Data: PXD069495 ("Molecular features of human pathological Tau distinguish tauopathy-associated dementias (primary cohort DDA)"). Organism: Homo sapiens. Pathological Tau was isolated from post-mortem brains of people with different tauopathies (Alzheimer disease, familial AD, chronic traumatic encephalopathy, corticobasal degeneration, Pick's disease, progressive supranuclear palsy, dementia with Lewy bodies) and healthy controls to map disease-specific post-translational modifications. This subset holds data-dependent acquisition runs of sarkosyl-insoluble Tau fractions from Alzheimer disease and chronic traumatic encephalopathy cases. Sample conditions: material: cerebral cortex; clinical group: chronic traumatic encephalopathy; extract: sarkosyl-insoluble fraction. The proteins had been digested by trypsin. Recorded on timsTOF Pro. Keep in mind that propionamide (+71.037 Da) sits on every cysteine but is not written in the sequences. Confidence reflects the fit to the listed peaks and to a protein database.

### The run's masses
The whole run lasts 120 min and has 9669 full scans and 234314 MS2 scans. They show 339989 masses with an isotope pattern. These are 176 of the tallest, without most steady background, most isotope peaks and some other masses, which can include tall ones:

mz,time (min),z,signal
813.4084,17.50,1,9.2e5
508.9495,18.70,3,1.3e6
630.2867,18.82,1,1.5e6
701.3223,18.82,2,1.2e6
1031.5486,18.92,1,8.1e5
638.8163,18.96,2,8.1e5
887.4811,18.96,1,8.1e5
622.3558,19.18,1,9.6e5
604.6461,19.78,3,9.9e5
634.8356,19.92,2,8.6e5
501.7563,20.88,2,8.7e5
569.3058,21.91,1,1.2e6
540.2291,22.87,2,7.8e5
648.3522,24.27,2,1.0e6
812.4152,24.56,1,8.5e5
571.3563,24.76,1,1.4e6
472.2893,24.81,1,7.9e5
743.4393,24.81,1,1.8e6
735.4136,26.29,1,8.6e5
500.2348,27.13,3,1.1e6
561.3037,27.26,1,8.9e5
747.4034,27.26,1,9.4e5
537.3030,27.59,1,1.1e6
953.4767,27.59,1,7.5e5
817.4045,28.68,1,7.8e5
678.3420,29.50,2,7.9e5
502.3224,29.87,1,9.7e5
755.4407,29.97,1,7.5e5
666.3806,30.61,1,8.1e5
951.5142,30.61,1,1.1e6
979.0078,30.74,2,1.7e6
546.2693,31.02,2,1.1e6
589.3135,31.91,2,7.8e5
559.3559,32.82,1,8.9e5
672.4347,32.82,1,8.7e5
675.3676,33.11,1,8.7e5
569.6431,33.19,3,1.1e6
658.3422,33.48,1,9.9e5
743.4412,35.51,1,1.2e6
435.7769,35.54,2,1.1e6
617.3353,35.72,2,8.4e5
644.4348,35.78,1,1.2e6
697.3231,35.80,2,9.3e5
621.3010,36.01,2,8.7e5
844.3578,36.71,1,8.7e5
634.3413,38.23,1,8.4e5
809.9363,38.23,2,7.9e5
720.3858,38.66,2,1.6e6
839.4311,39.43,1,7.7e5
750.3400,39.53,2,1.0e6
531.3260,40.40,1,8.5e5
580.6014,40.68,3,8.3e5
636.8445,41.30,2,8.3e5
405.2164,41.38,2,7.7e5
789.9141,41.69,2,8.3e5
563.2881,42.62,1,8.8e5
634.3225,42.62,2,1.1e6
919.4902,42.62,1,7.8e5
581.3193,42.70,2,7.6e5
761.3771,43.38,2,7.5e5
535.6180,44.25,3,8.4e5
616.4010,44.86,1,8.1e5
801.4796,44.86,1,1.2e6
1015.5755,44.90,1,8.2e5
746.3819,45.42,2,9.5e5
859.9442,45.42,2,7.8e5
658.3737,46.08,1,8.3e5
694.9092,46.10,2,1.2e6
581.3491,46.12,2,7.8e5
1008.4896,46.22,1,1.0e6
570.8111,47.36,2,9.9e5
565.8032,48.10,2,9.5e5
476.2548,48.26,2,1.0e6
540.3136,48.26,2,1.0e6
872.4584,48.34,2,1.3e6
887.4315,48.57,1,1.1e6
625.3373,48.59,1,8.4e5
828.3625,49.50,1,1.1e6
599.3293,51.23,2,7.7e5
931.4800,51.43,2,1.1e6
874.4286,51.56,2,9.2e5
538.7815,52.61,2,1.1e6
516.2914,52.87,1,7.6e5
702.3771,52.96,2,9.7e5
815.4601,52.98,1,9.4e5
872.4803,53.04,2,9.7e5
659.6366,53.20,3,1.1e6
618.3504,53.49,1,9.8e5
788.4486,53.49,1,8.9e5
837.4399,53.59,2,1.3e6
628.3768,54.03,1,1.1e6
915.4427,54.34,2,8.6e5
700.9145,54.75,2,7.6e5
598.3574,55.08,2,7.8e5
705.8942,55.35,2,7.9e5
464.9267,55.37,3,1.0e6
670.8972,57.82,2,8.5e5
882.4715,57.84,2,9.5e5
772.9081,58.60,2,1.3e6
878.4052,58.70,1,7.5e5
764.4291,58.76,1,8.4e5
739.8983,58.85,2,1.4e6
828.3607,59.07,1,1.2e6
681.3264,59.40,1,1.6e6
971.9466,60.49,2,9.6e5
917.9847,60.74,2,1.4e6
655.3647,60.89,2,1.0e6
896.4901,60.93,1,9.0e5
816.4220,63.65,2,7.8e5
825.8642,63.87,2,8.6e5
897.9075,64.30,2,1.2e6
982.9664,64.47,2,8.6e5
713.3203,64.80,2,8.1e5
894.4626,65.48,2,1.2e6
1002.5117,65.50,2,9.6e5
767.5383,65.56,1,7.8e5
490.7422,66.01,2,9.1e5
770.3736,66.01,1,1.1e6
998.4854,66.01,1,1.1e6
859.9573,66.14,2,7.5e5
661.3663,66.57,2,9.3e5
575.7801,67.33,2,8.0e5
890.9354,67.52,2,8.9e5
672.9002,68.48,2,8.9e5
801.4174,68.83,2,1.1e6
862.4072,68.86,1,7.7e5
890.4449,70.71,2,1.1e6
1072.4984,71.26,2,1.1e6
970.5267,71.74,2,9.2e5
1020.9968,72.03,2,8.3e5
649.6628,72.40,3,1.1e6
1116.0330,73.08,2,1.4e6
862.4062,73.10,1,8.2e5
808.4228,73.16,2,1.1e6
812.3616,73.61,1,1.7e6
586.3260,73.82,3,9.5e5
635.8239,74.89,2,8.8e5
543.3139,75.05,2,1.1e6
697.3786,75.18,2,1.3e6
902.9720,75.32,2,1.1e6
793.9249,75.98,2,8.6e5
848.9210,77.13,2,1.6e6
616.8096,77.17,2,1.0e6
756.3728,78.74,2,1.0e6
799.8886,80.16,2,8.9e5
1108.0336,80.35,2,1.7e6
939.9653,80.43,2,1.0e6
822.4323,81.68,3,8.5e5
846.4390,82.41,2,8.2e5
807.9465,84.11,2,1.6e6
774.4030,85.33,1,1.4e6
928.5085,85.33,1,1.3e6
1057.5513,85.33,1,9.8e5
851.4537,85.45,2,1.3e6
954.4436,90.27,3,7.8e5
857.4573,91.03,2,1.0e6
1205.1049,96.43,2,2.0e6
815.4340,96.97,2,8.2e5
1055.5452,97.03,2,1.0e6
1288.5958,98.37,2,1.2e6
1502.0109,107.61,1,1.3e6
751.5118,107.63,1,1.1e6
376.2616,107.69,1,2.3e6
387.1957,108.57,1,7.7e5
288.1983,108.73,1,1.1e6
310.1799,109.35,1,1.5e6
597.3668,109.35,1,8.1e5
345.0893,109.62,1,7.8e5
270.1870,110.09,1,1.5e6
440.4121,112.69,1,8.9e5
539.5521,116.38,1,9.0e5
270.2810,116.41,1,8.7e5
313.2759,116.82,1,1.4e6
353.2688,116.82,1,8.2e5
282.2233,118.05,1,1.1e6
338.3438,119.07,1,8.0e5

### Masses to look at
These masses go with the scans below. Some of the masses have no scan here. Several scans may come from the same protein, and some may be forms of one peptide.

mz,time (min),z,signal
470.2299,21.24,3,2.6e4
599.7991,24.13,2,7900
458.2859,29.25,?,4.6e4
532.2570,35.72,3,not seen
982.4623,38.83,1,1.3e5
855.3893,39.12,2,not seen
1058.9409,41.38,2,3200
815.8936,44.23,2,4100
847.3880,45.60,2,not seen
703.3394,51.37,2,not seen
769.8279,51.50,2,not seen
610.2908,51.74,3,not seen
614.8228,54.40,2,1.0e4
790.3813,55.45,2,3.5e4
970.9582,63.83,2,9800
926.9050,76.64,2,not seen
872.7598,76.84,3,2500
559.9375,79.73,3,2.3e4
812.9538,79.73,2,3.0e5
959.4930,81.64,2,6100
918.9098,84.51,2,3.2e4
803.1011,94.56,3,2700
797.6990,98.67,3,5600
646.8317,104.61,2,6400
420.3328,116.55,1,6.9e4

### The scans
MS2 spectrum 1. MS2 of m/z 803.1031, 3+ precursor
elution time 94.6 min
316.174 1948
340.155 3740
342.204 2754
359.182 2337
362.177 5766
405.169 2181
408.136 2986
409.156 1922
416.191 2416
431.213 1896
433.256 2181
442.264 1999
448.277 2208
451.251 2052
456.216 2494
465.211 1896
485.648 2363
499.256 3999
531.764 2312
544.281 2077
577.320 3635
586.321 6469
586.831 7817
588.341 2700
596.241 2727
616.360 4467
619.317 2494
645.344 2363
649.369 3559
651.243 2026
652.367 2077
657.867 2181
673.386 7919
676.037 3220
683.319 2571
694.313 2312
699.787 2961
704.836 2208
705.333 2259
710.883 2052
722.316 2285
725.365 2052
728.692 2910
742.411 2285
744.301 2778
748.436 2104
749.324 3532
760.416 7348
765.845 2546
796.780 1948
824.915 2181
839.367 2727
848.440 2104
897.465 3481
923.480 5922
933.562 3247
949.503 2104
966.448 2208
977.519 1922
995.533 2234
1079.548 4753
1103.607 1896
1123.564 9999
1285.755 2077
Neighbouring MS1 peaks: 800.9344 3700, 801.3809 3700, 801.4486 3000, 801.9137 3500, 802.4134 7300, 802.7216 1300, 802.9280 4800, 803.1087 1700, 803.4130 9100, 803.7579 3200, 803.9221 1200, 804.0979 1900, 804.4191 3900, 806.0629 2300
Peaks accounted for:
y(6)+	616.36
y(7)+	673.39
y(8)+	760.42
y(9)+	923.48
y(11)+	1123.56
b(5)+	588.34
y(8)-H2O+	742.41
y(13)-H2O++	645.34
Proposed peptide: IITM(+15.99)LPTSINAIEAYSGAN(+0.98)GILK
Assignment confidence: low

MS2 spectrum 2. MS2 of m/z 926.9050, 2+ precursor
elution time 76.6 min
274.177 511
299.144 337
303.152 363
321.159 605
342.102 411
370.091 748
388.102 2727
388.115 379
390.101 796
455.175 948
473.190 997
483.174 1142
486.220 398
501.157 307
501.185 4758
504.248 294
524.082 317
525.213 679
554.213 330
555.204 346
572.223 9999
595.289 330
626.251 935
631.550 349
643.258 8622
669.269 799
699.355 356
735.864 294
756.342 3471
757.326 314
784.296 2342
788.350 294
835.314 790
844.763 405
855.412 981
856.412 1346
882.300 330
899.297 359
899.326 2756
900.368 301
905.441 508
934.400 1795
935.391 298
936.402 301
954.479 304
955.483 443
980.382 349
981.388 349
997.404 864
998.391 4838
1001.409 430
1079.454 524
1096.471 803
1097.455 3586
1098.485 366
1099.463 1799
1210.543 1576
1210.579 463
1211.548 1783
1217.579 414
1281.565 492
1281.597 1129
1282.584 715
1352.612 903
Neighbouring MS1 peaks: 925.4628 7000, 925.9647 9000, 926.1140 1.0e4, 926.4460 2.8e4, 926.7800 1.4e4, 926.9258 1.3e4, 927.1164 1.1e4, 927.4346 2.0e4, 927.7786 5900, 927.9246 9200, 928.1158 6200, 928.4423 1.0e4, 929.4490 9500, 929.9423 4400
Peaks accounted for: none made
Proposed peptide: unidentified

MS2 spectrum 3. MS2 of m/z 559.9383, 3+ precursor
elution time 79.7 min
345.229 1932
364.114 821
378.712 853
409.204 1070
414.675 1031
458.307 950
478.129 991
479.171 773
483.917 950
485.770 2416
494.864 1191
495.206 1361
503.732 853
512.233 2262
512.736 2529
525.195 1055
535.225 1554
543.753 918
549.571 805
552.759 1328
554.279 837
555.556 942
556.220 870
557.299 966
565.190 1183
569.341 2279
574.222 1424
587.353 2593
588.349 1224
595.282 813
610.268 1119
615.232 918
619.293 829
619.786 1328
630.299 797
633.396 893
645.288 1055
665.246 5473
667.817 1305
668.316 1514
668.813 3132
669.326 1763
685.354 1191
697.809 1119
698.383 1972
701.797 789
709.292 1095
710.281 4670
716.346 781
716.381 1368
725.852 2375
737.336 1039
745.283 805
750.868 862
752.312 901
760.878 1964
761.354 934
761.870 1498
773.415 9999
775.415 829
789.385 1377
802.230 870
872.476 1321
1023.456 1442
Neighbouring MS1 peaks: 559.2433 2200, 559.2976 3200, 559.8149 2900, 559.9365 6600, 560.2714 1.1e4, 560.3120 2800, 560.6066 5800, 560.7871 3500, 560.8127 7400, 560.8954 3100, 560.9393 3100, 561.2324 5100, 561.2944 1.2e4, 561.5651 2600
Peaks accounted for:
y(3)+	345.23
y(4)+	458.31
y(5)+	587.35
y(6)+	716.38
y(7)+	773.42
y(8)+	872.48
y(12)++	668.32
y(5)-H2O+	569.34
y(6)-H2O+	698.38
y(11)-NH3++	610.27
y(13)-NH3++	716.35
internal PVGEE	512.23
Proposed peptide: TGAIVDVPVGEELLGR + an iron(III) ion in place of three protons (+52.911 Da) (site open)
Assignment confidence: low

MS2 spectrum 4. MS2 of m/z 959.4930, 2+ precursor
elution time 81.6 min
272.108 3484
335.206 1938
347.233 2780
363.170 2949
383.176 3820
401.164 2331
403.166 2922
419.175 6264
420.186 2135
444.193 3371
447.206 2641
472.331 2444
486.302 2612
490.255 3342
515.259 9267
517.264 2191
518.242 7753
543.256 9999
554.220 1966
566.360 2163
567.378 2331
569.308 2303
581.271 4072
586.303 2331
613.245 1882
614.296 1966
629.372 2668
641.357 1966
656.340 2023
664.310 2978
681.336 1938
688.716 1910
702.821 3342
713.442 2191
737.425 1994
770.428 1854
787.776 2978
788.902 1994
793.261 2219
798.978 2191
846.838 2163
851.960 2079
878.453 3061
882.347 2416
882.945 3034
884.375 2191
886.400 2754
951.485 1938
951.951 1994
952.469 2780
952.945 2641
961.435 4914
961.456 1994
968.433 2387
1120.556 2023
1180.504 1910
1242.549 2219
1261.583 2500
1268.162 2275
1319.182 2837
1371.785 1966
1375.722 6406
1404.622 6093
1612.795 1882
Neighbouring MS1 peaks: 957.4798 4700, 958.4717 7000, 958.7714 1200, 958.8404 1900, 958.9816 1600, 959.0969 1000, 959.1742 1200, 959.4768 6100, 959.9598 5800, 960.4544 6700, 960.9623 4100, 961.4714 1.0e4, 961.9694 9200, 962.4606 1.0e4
Peaks accounted for:
y(12)+	1120.56
y(15)+	1375.72
b(4)+	444.19
b(5)+	543.26
b(6)+	656.34
a(5)+	515.26
Proposed peptide: WADAVIAAGGDGTMLLAASK
Assignment confidence: low

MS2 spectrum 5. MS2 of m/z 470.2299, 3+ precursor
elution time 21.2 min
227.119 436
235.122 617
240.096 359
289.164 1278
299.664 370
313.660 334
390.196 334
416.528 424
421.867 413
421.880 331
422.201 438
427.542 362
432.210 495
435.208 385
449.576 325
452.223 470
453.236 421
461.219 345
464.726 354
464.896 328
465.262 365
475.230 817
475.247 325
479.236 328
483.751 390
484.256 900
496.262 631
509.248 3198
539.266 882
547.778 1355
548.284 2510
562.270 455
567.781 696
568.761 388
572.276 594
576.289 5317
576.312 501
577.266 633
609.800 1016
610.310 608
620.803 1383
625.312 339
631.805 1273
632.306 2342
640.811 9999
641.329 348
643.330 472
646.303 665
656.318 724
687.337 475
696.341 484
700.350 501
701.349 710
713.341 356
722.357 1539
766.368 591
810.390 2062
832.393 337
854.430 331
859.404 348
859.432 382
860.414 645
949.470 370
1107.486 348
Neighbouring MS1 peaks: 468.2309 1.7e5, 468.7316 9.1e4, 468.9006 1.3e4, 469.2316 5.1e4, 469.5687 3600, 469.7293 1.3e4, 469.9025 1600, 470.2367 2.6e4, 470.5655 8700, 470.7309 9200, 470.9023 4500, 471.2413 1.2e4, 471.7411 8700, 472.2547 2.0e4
Peaks accounted for:
y(3)+	289.16
y(4)+	452.22
y(5)+	509.25
y(6)+	656.32
y(7)+	713.34
y(8)+	810.39
y(9)++	483.75
y(10)++	547.78
y(11)++	576.29
y(12)++	640.81
y(12)+++	427.54
b(7)+	696.34
b(10)++	479.24
y(9)-NH3+	949.47
y(9)-NH3++	475.23
y(10)-NH3++	539.27
y(11)-NH3++	567.78
y(12)-H2O++	631.81
y(12)-NH3++	632.31
b(3)-H2O+	240.10
Proposed peptide: GAEGQRPGFGYGGR
Assignment confidence: high

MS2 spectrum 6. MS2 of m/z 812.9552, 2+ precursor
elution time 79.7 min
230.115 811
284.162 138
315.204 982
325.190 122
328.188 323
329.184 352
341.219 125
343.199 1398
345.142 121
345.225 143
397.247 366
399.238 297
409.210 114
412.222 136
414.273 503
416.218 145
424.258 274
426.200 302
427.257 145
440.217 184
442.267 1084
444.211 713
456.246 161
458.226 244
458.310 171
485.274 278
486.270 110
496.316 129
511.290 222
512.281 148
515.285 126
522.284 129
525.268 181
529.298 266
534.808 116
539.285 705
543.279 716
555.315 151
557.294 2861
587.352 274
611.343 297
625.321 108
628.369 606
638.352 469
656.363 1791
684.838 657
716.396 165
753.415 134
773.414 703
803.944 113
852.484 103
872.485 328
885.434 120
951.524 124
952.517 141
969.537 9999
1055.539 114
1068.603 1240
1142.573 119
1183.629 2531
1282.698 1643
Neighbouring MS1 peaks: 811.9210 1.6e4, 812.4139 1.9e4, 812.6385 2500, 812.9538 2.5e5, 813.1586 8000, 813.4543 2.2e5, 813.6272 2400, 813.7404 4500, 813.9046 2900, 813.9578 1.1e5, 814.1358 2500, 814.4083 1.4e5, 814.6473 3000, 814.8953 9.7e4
Peaks accounted for:
y(3)+	345.23
y(4)+	458.31
y(5)+	587.35
y(6)+	716.40
y(7)+	773.41
y(8)+	872.49
y(9)+	969.54
y(9)++	485.27
y(10)+	1068.60
y(10)++	534.81
y(11)+	1183.63
y(12)+	1282.70
b(3)+	230.12
b(4)+	343.20
b(5)+	442.27
b(6)+	557.29
b(7)+	656.36
b(8)+	753.42
b(9)+	852.48
y(9)-H2O+	951.52
y(9)-NH3+	952.52
b(4)-H2O+	325.19
b(5)-H2O+	424.26
b(6)-H2O+	539.29
b(7)-H2O+	638.35
a(4)+	315.20
a(5)+	414.27
a(6)+	529.30
a(7)+	628.37
precursor-H2O++	803.94
internal IVD	328.19
internal GAIV	341.22
internal IVDV	427.26
internal PVGEEL	625.32
Proposed peptide: TGAIVDVPVGEELLGR
Assignment confidence: high

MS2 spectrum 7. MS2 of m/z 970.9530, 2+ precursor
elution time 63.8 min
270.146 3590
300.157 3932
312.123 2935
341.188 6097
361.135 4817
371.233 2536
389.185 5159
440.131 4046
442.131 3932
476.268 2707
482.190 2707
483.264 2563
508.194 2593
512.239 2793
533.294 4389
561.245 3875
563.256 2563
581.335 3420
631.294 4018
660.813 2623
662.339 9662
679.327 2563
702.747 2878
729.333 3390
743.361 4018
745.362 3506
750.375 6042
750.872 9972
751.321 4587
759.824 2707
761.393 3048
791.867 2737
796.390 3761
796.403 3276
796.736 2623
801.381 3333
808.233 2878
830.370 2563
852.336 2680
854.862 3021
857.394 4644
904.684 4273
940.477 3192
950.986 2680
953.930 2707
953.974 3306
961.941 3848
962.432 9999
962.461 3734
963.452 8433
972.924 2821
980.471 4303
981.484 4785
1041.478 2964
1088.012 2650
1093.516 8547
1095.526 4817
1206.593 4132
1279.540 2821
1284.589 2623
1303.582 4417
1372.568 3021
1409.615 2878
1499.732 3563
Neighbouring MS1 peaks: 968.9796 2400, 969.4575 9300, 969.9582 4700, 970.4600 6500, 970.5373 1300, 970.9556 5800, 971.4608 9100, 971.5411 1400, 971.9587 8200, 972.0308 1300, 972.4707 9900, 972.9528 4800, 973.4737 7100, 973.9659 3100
Peaks accounted for:
y(4)+	476.27
y(5)+	533.29
y(6)+	662.34
y(7)+	761.39
y(10)+	1093.52
y(11)+	1206.59
y(14)++	791.87
b(6)+	561.25
b(9)+	962.43
y(3)-H2O+	371.23
y(9)-NH3+	962.46
b(3)-H2O+	270.15
b(4)-H2O+	341.19
b(8)-H2O+	830.37
precursor-H2O++	961.94
internal SASD	361.14
Proposed peptide: ISSASDCINSMVEGSELK
Assignment confidence: high

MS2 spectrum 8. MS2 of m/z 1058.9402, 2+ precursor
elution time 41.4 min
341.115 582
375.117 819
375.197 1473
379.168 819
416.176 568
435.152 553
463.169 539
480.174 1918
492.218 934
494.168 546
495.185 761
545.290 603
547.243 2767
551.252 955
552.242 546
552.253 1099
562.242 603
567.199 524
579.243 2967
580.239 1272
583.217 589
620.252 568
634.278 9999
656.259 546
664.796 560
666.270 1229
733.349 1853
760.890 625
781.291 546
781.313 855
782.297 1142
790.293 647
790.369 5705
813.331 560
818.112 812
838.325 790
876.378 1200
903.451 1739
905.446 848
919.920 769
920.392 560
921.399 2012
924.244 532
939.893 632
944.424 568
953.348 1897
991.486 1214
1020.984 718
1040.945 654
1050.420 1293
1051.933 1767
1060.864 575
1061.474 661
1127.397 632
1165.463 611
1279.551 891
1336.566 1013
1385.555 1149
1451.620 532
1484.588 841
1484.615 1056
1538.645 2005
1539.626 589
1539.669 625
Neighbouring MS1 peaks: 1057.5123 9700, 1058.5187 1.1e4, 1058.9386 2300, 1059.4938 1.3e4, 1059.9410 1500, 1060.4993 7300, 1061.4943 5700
Peaks accounted for:
y(3)+	375.20
y(5)+	547.24
y(6)+	634.28
y(7)+	733.35
y(8)+	790.37
y(9)+	903.45
y(12)+	1279.55
y(13)+	1336.57
y(14)+	1451.62
y(15)+	1538.65
y(18)++	876.38
b(5)+	480.17
b(6)+	579.24
b(7)+	666.27
b(8)+	781.29
b(9)+	838.33
b(10)+	953.35
b(11)+	1127.40
precursor-NH3++	1050.42
internal SN(+0.98)GD	375.12
Proposed peptide: YDSGGVSN(+0.98)GDCSLGVSGDEAR
Assignment confidence: high

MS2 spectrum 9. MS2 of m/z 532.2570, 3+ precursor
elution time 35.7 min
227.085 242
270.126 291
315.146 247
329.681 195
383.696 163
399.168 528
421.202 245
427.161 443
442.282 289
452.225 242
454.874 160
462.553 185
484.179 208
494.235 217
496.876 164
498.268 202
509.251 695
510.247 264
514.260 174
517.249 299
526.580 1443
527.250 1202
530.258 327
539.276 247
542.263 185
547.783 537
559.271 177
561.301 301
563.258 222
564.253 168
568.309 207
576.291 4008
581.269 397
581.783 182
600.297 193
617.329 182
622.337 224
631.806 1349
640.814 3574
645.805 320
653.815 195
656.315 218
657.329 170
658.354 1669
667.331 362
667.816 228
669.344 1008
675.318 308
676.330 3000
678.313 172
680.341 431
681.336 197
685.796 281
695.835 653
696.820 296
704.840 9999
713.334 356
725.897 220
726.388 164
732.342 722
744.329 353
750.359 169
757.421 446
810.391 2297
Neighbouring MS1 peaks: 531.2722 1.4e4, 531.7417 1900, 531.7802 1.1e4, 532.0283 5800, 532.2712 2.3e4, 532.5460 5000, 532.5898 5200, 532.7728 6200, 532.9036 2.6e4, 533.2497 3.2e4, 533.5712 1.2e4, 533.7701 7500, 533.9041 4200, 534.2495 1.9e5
Relative to scan 5, this peptide measures about 186.08 Da heavier. Recurring here: that scan's y(4)+, y(5)+, y(6)+, y(7)+, y(8)+, y(10)++, y(11)++ and y(12)++.
Peaks accounted for:
y(4)+	452.23
y(5)+	509.25
y(6)+	656.32
y(7)+	713.33
y(8)+	810.39
y(10)++	547.78
y(11)++	576.29
y(12)++	640.81
y(13)++	676.33
y(14)++	704.84
b(3)+	315.15
y(12)-H2O++	631.81
y(13)-H2O++	667.33
y(13)-NH3++	667.82
y(14)-H2O++	695.84
b(11)-H2O++	563.26
precursor-NH3+++	526.58
Proposed peptide: WGAEGQRPGFGYGGR
Assignment confidence: high

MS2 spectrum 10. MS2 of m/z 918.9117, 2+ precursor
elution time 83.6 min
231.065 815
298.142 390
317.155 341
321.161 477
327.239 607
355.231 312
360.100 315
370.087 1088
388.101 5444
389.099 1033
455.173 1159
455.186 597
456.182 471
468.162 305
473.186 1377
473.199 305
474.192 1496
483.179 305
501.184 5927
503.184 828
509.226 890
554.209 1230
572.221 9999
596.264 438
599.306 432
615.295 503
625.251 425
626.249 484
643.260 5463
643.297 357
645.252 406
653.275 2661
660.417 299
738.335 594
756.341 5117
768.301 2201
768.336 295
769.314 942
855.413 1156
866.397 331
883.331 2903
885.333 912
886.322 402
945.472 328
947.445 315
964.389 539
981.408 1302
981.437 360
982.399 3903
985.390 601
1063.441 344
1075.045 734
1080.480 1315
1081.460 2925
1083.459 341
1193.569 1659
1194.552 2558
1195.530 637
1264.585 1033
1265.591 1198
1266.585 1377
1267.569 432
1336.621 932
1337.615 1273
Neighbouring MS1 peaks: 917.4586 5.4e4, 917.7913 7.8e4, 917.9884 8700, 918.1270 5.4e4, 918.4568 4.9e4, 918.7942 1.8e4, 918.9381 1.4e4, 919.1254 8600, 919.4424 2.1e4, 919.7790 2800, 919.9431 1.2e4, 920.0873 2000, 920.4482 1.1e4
Peaks accounted for: none made
Proposed peptide: unknown

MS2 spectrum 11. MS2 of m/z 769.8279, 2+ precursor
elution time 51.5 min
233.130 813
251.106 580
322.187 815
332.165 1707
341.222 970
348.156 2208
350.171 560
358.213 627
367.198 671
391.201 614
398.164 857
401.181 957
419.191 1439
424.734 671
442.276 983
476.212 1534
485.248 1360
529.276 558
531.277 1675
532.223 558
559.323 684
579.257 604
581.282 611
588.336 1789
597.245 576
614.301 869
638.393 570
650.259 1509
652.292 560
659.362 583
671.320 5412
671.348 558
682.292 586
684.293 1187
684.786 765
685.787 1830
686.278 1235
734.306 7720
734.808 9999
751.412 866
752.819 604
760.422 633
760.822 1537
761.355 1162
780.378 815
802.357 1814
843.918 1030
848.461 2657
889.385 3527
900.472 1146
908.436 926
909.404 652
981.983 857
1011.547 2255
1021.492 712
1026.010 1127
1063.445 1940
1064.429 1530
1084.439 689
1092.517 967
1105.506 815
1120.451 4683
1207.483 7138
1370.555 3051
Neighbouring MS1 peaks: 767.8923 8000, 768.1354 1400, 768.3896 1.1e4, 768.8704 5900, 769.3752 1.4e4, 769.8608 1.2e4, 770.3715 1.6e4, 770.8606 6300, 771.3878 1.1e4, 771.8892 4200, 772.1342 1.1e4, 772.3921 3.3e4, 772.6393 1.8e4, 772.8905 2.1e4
Peaks accounted for:
y(2)+	322.19
y(3)+	485.25
y(4)+	614.30
y(5)+	671.32
y(6)+	802.36
y(7)+	889.39
y(8)+	1063.45
y(8)++	532.22
y(9)+	1120.45
y(10)+	1207.48
y(11)+	1370.56
y(11)++	685.79
y(12)++	734.31
b(3)+	332.17
b(4)+	419.19
b(5)+	476.21
b(6)+	650.26
b(4)-H2O+	401.18
a(4)+	391.20
precursor-H2O++	760.82
internal PYS	348.16
y(12)++ iso1	734.81
Proposed peptide: APYSGCSMGEYFR
Assignment confidence: high

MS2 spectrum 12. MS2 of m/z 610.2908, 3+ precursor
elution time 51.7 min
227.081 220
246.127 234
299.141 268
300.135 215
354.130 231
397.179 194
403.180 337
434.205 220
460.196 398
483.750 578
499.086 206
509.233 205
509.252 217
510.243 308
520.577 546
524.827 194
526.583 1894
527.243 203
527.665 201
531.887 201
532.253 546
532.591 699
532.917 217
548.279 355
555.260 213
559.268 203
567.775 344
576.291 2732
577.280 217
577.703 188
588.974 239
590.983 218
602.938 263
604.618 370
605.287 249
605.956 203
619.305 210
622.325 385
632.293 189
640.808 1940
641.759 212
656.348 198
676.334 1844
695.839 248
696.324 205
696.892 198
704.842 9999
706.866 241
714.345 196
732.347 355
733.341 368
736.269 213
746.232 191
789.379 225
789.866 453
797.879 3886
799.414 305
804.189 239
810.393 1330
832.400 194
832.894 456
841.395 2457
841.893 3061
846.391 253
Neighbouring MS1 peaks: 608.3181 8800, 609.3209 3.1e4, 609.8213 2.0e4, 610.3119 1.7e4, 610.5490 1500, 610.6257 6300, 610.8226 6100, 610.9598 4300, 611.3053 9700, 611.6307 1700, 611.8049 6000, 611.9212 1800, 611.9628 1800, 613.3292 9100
Relative to scan 9, the neutral mass is about 234.10 Da heavier. The peaks in common include that scan's y(5)+, y(8)+, y(11)++, y(12)++, y(13)++ and y(14)++.
Peaks accounted for:
y(5)+	509.25
y(8)+	810.39
y(9)++	483.75
y(11)++	576.29
y(12)++	640.81
y(13)++	676.33
y(14)++	704.84
y(15)++	797.88
y(15)+++	532.25
y(16)++	841.40
b(9)++	510.24
y(7)-NH3+	696.32
y(8)-NH3++	397.18
y(11)-NH3++	567.78
y(12)-NH3++	632.29
y(14)-H2O++	695.84
y(15)-NH3++	789.38
y(16)-H2O++	832.40
y(16)-NH3++	832.89
b(3)-H2O+	403.18
b(4)-H2O+	460.20
precursor-NH3+++	604.62
y(15)+++ iso1	532.59
y(16)++ iso1	841.89
Proposed peptide: FSWGAEGQRPGFGYGGR
Assignment confidence: high

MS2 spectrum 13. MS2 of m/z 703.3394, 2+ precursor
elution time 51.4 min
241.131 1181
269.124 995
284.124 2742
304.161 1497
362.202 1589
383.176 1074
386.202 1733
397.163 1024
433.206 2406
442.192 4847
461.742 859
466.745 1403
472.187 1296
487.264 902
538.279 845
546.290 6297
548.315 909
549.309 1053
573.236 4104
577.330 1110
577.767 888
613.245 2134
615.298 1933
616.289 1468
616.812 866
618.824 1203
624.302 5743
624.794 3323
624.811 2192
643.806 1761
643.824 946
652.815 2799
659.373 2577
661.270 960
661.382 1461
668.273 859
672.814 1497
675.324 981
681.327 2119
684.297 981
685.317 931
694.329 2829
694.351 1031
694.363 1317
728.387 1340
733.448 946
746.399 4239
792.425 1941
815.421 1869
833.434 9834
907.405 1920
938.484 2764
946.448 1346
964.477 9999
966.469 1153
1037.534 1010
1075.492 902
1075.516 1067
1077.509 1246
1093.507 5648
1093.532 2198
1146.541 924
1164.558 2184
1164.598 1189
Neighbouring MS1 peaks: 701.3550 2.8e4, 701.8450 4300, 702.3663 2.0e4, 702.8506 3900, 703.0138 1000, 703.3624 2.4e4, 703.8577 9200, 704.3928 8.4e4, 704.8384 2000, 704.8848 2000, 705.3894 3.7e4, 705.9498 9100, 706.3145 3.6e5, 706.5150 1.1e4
Peaks accounted for: none made
Proposed peptide: none found

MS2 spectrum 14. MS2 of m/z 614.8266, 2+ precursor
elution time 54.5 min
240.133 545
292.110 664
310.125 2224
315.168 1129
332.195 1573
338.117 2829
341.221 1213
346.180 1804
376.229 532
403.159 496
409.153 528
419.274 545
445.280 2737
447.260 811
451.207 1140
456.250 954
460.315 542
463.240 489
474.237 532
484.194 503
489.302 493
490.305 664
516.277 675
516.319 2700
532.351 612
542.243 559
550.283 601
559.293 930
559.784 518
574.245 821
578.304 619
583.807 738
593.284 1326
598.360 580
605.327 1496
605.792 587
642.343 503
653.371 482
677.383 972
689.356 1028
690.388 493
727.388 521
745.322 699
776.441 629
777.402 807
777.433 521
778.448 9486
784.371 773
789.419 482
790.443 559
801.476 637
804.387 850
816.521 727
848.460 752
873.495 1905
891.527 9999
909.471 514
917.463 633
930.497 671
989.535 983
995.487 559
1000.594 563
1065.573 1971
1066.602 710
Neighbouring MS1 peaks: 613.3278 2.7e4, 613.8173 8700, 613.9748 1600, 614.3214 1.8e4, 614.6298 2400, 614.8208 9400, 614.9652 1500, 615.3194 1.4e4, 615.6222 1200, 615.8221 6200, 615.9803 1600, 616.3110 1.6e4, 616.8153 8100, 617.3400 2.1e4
Peaks accounted for:
y(3)+	332.20
y(4)+	445.28
y(5)+	516.32
y(7)+	778.45
y(8)+	891.53
y(9)+	1065.57
b(2)+	338.12
b(3)+	451.21
b(6)+	784.37
y(3)-NH3+	315.17
y(6)-NH3+	598.36
a(2)+	310.13
internal VAIG	341.22
internal IYVA	447.26
Proposed peptide: YCIYVAIGQK
Assignment confidence: high

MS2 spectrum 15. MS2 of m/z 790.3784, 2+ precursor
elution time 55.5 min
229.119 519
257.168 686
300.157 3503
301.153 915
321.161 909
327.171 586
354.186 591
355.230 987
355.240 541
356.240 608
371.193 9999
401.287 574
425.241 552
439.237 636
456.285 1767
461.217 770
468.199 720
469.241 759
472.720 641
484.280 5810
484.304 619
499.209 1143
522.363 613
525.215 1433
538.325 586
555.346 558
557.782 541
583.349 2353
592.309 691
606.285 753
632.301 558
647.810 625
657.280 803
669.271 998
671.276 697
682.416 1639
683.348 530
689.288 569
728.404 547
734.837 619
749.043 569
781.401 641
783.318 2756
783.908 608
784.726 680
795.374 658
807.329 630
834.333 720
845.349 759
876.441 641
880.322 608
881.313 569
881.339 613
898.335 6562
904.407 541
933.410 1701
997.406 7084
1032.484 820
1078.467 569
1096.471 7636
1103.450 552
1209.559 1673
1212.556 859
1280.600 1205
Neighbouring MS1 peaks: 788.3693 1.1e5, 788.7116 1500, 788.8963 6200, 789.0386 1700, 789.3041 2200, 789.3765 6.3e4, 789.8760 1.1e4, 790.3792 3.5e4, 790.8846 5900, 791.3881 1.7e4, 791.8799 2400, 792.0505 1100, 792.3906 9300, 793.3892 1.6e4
Peaks accounted for:
y(2)+	321.16
y(3)+	468.20
y(4)+	525.22
y(6)+	669.27
y(7)+	783.32
y(8)+	898.34
y(9)+	997.41
y(9)++	499.21
y(10)+	1096.47
y(11)+	1209.56
y(12)+	1280.60
b(2)+	229.12
b(3)+	300.16
b(4)+	371.19
b(5)+	484.28
b(6)+	583.35
b(7)+	682.42
y(4)-CH4SO+	461.22
y(8)-H2O+	880.32
y(8)-NH3+	881.31
y(9)-CH4SO+	933.41
y(10)-CH4SO+	1032.48
y(10)-H2O+	1078.47
y(12)-NH3++	632.30
a(5)+	456.29
Proposed peptide: DIAALVVDNGSGM(+15.99)CK
Assignment confidence: high

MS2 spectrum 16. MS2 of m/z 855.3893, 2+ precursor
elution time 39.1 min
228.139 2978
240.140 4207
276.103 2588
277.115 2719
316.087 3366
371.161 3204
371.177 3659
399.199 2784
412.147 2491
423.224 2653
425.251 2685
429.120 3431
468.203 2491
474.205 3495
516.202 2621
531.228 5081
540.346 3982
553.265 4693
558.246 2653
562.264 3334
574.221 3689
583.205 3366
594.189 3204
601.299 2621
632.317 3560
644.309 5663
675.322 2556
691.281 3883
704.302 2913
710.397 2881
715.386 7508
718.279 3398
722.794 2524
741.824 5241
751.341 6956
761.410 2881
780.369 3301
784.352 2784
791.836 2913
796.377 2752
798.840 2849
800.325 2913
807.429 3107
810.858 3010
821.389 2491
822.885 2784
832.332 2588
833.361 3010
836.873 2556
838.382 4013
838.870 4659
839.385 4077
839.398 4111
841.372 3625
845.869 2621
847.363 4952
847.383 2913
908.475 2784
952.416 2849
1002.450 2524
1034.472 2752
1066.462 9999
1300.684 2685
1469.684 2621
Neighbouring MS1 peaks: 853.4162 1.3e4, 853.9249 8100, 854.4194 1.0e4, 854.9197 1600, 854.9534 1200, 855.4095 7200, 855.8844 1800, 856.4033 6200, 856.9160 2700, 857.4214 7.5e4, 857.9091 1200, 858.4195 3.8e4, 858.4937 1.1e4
Peaks accounted for:
y(7)+	751.34
y(8)+	838.38
y(9)+	952.42
y(10)+	1066.46
y(14)++	741.82
y(15)++	798.84
b(2)+	228.14
b(4)+	474.21
b(5)+	531.23
b(6)+	644.31
y(9)-NH3++	468.20
internal GINN	399.20
y(8)+ iso1	839.39
Proposed peptide: INMN(+0.98)GINNSSGM(+15.99)VDAR
Assignment confidence: medium

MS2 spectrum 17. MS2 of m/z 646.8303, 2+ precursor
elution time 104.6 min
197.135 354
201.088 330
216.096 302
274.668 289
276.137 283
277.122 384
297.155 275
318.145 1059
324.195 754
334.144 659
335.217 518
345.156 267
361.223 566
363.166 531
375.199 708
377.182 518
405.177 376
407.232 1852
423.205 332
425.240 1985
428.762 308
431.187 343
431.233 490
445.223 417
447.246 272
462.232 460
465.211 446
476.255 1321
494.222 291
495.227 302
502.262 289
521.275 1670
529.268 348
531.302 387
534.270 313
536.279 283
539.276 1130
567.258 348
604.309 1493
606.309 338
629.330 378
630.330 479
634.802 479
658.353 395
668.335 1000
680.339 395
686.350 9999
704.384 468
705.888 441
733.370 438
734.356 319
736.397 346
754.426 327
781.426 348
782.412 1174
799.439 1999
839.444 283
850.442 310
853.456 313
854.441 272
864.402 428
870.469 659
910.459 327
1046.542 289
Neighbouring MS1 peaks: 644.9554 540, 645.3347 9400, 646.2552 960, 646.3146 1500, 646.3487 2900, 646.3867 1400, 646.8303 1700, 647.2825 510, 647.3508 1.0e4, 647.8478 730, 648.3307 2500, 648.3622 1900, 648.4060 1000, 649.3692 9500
Peaks accounted for:
y(5)+	494.22
b(3)+	324.20
b(4)+	425.24
b(5)+	539.28
b(6)+	686.35
b(7)+	799.44
b(8)+	870.47
y(2)-H2O+	201.09
y(4)-H2O+	405.18
b(4)-H2O+	407.23
b(5)-H2O+	521.28
b(6)-H2O+	668.34
b(7)-H2O+	781.43
b(7)-NH3+	782.41
b(8)-NH3+	853.46
b(9)-NH3+	910.46
a(6)+	658.35
internal TN	216.10
internal TNF-H2O	345.16
internal TNF	363.17
internal VTNF	462.23
Proposed peptide: (-18.01)-EIVTNFLAGFEA
Assignment confidence: medium

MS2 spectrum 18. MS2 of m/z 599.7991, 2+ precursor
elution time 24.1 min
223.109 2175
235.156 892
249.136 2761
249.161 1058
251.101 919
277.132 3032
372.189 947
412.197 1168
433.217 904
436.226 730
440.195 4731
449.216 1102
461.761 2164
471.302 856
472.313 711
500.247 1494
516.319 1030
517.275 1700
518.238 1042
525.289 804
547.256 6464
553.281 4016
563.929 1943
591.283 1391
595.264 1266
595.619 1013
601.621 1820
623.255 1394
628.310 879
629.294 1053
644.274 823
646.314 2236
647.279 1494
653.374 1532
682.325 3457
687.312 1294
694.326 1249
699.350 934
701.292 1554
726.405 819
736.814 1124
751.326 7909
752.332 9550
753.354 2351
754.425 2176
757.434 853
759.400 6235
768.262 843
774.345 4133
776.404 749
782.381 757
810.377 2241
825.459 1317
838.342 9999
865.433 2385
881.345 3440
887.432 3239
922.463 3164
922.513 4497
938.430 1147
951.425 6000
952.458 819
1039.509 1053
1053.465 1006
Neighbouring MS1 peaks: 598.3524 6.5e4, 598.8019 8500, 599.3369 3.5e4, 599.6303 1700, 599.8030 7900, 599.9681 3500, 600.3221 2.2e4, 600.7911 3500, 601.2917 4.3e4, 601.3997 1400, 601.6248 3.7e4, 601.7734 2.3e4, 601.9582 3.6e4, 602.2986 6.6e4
Peaks accounted for: none made
Proposed peptide: no reliable match

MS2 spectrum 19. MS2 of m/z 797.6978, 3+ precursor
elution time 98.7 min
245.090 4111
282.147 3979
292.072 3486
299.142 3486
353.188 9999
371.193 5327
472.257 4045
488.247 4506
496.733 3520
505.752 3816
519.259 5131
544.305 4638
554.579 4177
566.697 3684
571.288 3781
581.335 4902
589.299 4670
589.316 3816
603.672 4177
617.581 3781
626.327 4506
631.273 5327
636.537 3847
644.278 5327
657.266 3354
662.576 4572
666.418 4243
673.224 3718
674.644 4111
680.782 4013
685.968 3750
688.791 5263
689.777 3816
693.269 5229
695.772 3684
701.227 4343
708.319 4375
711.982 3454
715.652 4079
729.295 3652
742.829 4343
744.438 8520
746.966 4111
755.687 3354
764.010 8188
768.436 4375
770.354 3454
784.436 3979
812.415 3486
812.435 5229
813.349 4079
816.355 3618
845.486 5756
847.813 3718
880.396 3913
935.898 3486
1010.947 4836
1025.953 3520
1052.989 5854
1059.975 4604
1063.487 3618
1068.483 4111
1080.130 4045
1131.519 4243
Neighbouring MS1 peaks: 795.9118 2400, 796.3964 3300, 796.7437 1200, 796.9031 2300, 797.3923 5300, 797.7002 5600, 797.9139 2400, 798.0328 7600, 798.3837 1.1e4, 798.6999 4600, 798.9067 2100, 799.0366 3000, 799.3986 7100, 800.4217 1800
Peaks accounted for:
y(6)+	744.44
y(7)+	845.49
y(18)++	1010.95
y(21)++	1131.52
b(4)+	371.19
b(6)+	589.30
b(3)-H2O+	282.15
b(6)-H2O+	571.29
Proposed peptide: EVAAFAQFGSDLDAATQQLLSR, carrying an iron(III) ion in place of three protons (+52.911 Da) at an undetermined site
Assignment confidence: low

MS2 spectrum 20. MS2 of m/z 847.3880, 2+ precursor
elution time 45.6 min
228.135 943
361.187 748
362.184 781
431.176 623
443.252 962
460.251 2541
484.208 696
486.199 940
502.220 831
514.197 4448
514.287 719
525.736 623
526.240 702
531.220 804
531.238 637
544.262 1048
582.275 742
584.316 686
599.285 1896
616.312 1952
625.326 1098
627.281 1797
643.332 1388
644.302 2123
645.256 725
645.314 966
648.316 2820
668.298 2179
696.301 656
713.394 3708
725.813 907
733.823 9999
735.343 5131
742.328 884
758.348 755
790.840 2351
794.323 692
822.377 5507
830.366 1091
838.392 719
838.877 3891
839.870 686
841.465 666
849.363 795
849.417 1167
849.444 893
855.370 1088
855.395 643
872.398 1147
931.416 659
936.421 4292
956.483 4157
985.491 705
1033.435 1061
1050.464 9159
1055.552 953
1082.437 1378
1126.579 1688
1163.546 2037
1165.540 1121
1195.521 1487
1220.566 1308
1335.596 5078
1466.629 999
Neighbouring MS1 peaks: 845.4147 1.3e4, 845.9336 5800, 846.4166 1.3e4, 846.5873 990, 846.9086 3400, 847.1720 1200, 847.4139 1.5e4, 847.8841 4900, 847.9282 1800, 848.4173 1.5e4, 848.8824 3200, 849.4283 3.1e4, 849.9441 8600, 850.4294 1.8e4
Peaks accounted for:
y(3)+	361.19
y(4)+	460.25
y(6)+	648.32
y(7)+	735.34
y(8)+	822.38
y(9)+	936.42
y(10)+	1050.46
y(10)++	525.74
y(11)+	1163.55
y(11)++	582.28
y(12)+	1220.57
y(13)+	1335.60
y(13)++	668.30
y(14)+	1466.63
y(14)++	733.82
y(15)++	790.84
b(2)+	228.14
b(5)+	531.22
b(6)+	644.30
b(7)+	758.35
b(8)+	872.40
y(10)-NH3+	1033.44
b(5)-NH3+	514.20
b(6)-NH3+	627.28
b(8)-NH3+	855.37
a(6)+	616.31
precursor-H2O++	838.39
precursor-NH3++	838.88
y(10)++ iso1	526.24
Proposed peptide: INMN(+0.98)GINNSSGMVDAR
Assignment confidence: high

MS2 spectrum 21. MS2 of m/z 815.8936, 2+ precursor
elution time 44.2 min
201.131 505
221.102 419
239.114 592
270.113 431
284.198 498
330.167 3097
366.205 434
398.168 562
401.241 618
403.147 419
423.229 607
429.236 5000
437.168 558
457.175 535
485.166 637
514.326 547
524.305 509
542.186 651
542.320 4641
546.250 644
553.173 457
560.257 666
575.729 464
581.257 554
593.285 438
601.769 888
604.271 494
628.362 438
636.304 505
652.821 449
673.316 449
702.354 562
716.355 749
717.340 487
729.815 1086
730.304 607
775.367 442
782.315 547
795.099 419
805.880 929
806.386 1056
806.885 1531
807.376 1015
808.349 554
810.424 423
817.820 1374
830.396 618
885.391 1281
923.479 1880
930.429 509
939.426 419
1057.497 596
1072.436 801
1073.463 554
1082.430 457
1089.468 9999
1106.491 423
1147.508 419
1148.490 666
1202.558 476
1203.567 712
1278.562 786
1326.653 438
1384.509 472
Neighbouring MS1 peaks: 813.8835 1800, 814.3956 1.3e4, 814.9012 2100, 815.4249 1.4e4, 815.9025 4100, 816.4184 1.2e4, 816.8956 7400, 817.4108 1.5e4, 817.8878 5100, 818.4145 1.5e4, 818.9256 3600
Peaks accounted for:
y(10)+	1089.47
y(11)+	1202.56
b(3)+	330.17
b(4)+	429.24
b(5)+	542.32
b(5)-H2O+	524.31
a(4)+	401.24
a(5)+	514.33
precursor-H2O++	806.89
precursor-NH3++	807.38
internal DETG	403.15
Proposed peptide: SLEVIPEKANDETGE
Assignment confidence: low

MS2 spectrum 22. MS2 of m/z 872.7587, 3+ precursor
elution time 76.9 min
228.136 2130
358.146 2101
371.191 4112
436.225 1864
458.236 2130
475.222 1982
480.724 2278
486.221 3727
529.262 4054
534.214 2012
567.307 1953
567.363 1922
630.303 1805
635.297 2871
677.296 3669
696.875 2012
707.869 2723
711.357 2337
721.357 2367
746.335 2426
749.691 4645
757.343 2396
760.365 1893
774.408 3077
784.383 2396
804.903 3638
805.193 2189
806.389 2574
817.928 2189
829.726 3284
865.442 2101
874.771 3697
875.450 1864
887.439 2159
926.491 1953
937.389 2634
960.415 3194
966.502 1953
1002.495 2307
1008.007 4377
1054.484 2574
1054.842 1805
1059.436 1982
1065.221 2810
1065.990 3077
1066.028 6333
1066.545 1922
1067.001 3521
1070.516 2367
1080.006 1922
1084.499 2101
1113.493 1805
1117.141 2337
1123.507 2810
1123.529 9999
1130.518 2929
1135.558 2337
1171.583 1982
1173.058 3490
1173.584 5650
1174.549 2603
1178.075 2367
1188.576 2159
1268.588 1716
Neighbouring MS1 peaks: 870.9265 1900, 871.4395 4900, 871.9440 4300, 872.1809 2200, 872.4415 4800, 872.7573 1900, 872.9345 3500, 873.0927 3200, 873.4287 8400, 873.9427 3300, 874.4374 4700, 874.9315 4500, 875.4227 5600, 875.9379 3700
Peaks accounted for:
y(5)+	677.30
y(8)+	960.42
y(10)+	1130.52
y(14)++	804.90
y(18)++	1066.03
y(19)++	1123.53
y(20)++	1173.06
b(4)+	371.19
b(5)+	486.22
b(7)+	746.34
y(10)-NH3+	1113.49
Proposed peptide: GDVVDPYVYVEIHGIPADCAEQR
Assignment confidence: fairly high

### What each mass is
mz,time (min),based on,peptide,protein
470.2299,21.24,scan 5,GAEGQRPGFGYGGR,MBP
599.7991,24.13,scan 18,unknown,-
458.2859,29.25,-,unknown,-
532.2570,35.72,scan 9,WGAEGQRPGFGYGGR,MBP
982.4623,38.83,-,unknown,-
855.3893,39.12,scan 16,INMN(+0.98)GINNSSGM(+15.99)VDAR (uncertain),"UBE2V2, if the peptide is right"
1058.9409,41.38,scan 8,YDSGGVSN(+0.98)GDCSLGVSGDEAR,PLCL2
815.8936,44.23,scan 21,SLEVIPEKANDETGE (only a guess),"PLCL2, if the peptide is right"
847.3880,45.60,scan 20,INMN(+0.98)GINNSSGMVDAR,UBE2V2
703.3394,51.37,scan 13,unknown,-
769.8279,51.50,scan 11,APYSGCSMGEYFR,ATP5F1A
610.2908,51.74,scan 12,FSWGAEGQRPGFGYGGR,MBP
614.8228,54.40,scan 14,YCIYVAIGQK,ATP5F1A
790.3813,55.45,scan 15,DIAALVVDNGSGM(+15.99)CK,ACTB
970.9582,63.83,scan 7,ISSASDCINSMVEGSELK,PLCL2
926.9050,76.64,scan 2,unknown,-
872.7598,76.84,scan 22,GDVVDPYVYVEIHGIPADCAEQR,PLCL2
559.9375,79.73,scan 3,"TGAIVDVPVGEELLGR and an iron(III) ion in place of three protons (+52.911 Da), position not fixed by the fragments (only a guess)","ATP5F1A, if the peptide is right"
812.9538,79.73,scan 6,TGAIVDVPVGEELLGR,ATP5F1A
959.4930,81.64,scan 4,WADAVIAAGGDGTMLLAASK (uncertain),"NADK2, if the peptide is right"
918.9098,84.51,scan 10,unknown,-
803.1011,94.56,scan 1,IITM(+15.99)LPTSINAIEAYSGAN(+0.98)GILK (only a guess),"HIBADH, if the peptide is right"
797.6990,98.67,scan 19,EVAAFAQFGSDLDAATQQLLSR with an iron(III) ion in place of three protons (+52.911 Da) (unlocalised) (only a guess),"ATP5F1A, if the peptide is right"
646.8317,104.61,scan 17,(-18.01)-EIVTNFLAGFEA (uncertain),"ATP5F1A, if the peptide is right"
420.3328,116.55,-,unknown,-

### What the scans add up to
- Scans 5, 9 and 12: 3 peptides of Myelin basic protein (MBP, P02686). These scans cover residues 248-264 of its 304 residues.
- Scans 6, 11 and 14: 3 peptides of ATP synthase F(1) complex subunit alpha, mitochondrial (ATP5F1A, P25705). These scans cover residues 134-149, 243-252 and 289-301 of its 553 residues. Scans 3, 17 and 19 may belong here too.
- Scans 7, 8 and 22: 3 peptides of Inactive phospholipase C-like protein 2 (PLCL2, Q9UPR0). These scans cover residues 49-69, 133-150 and 776-798 of its 1127 residues. Scan 21 may belong here too.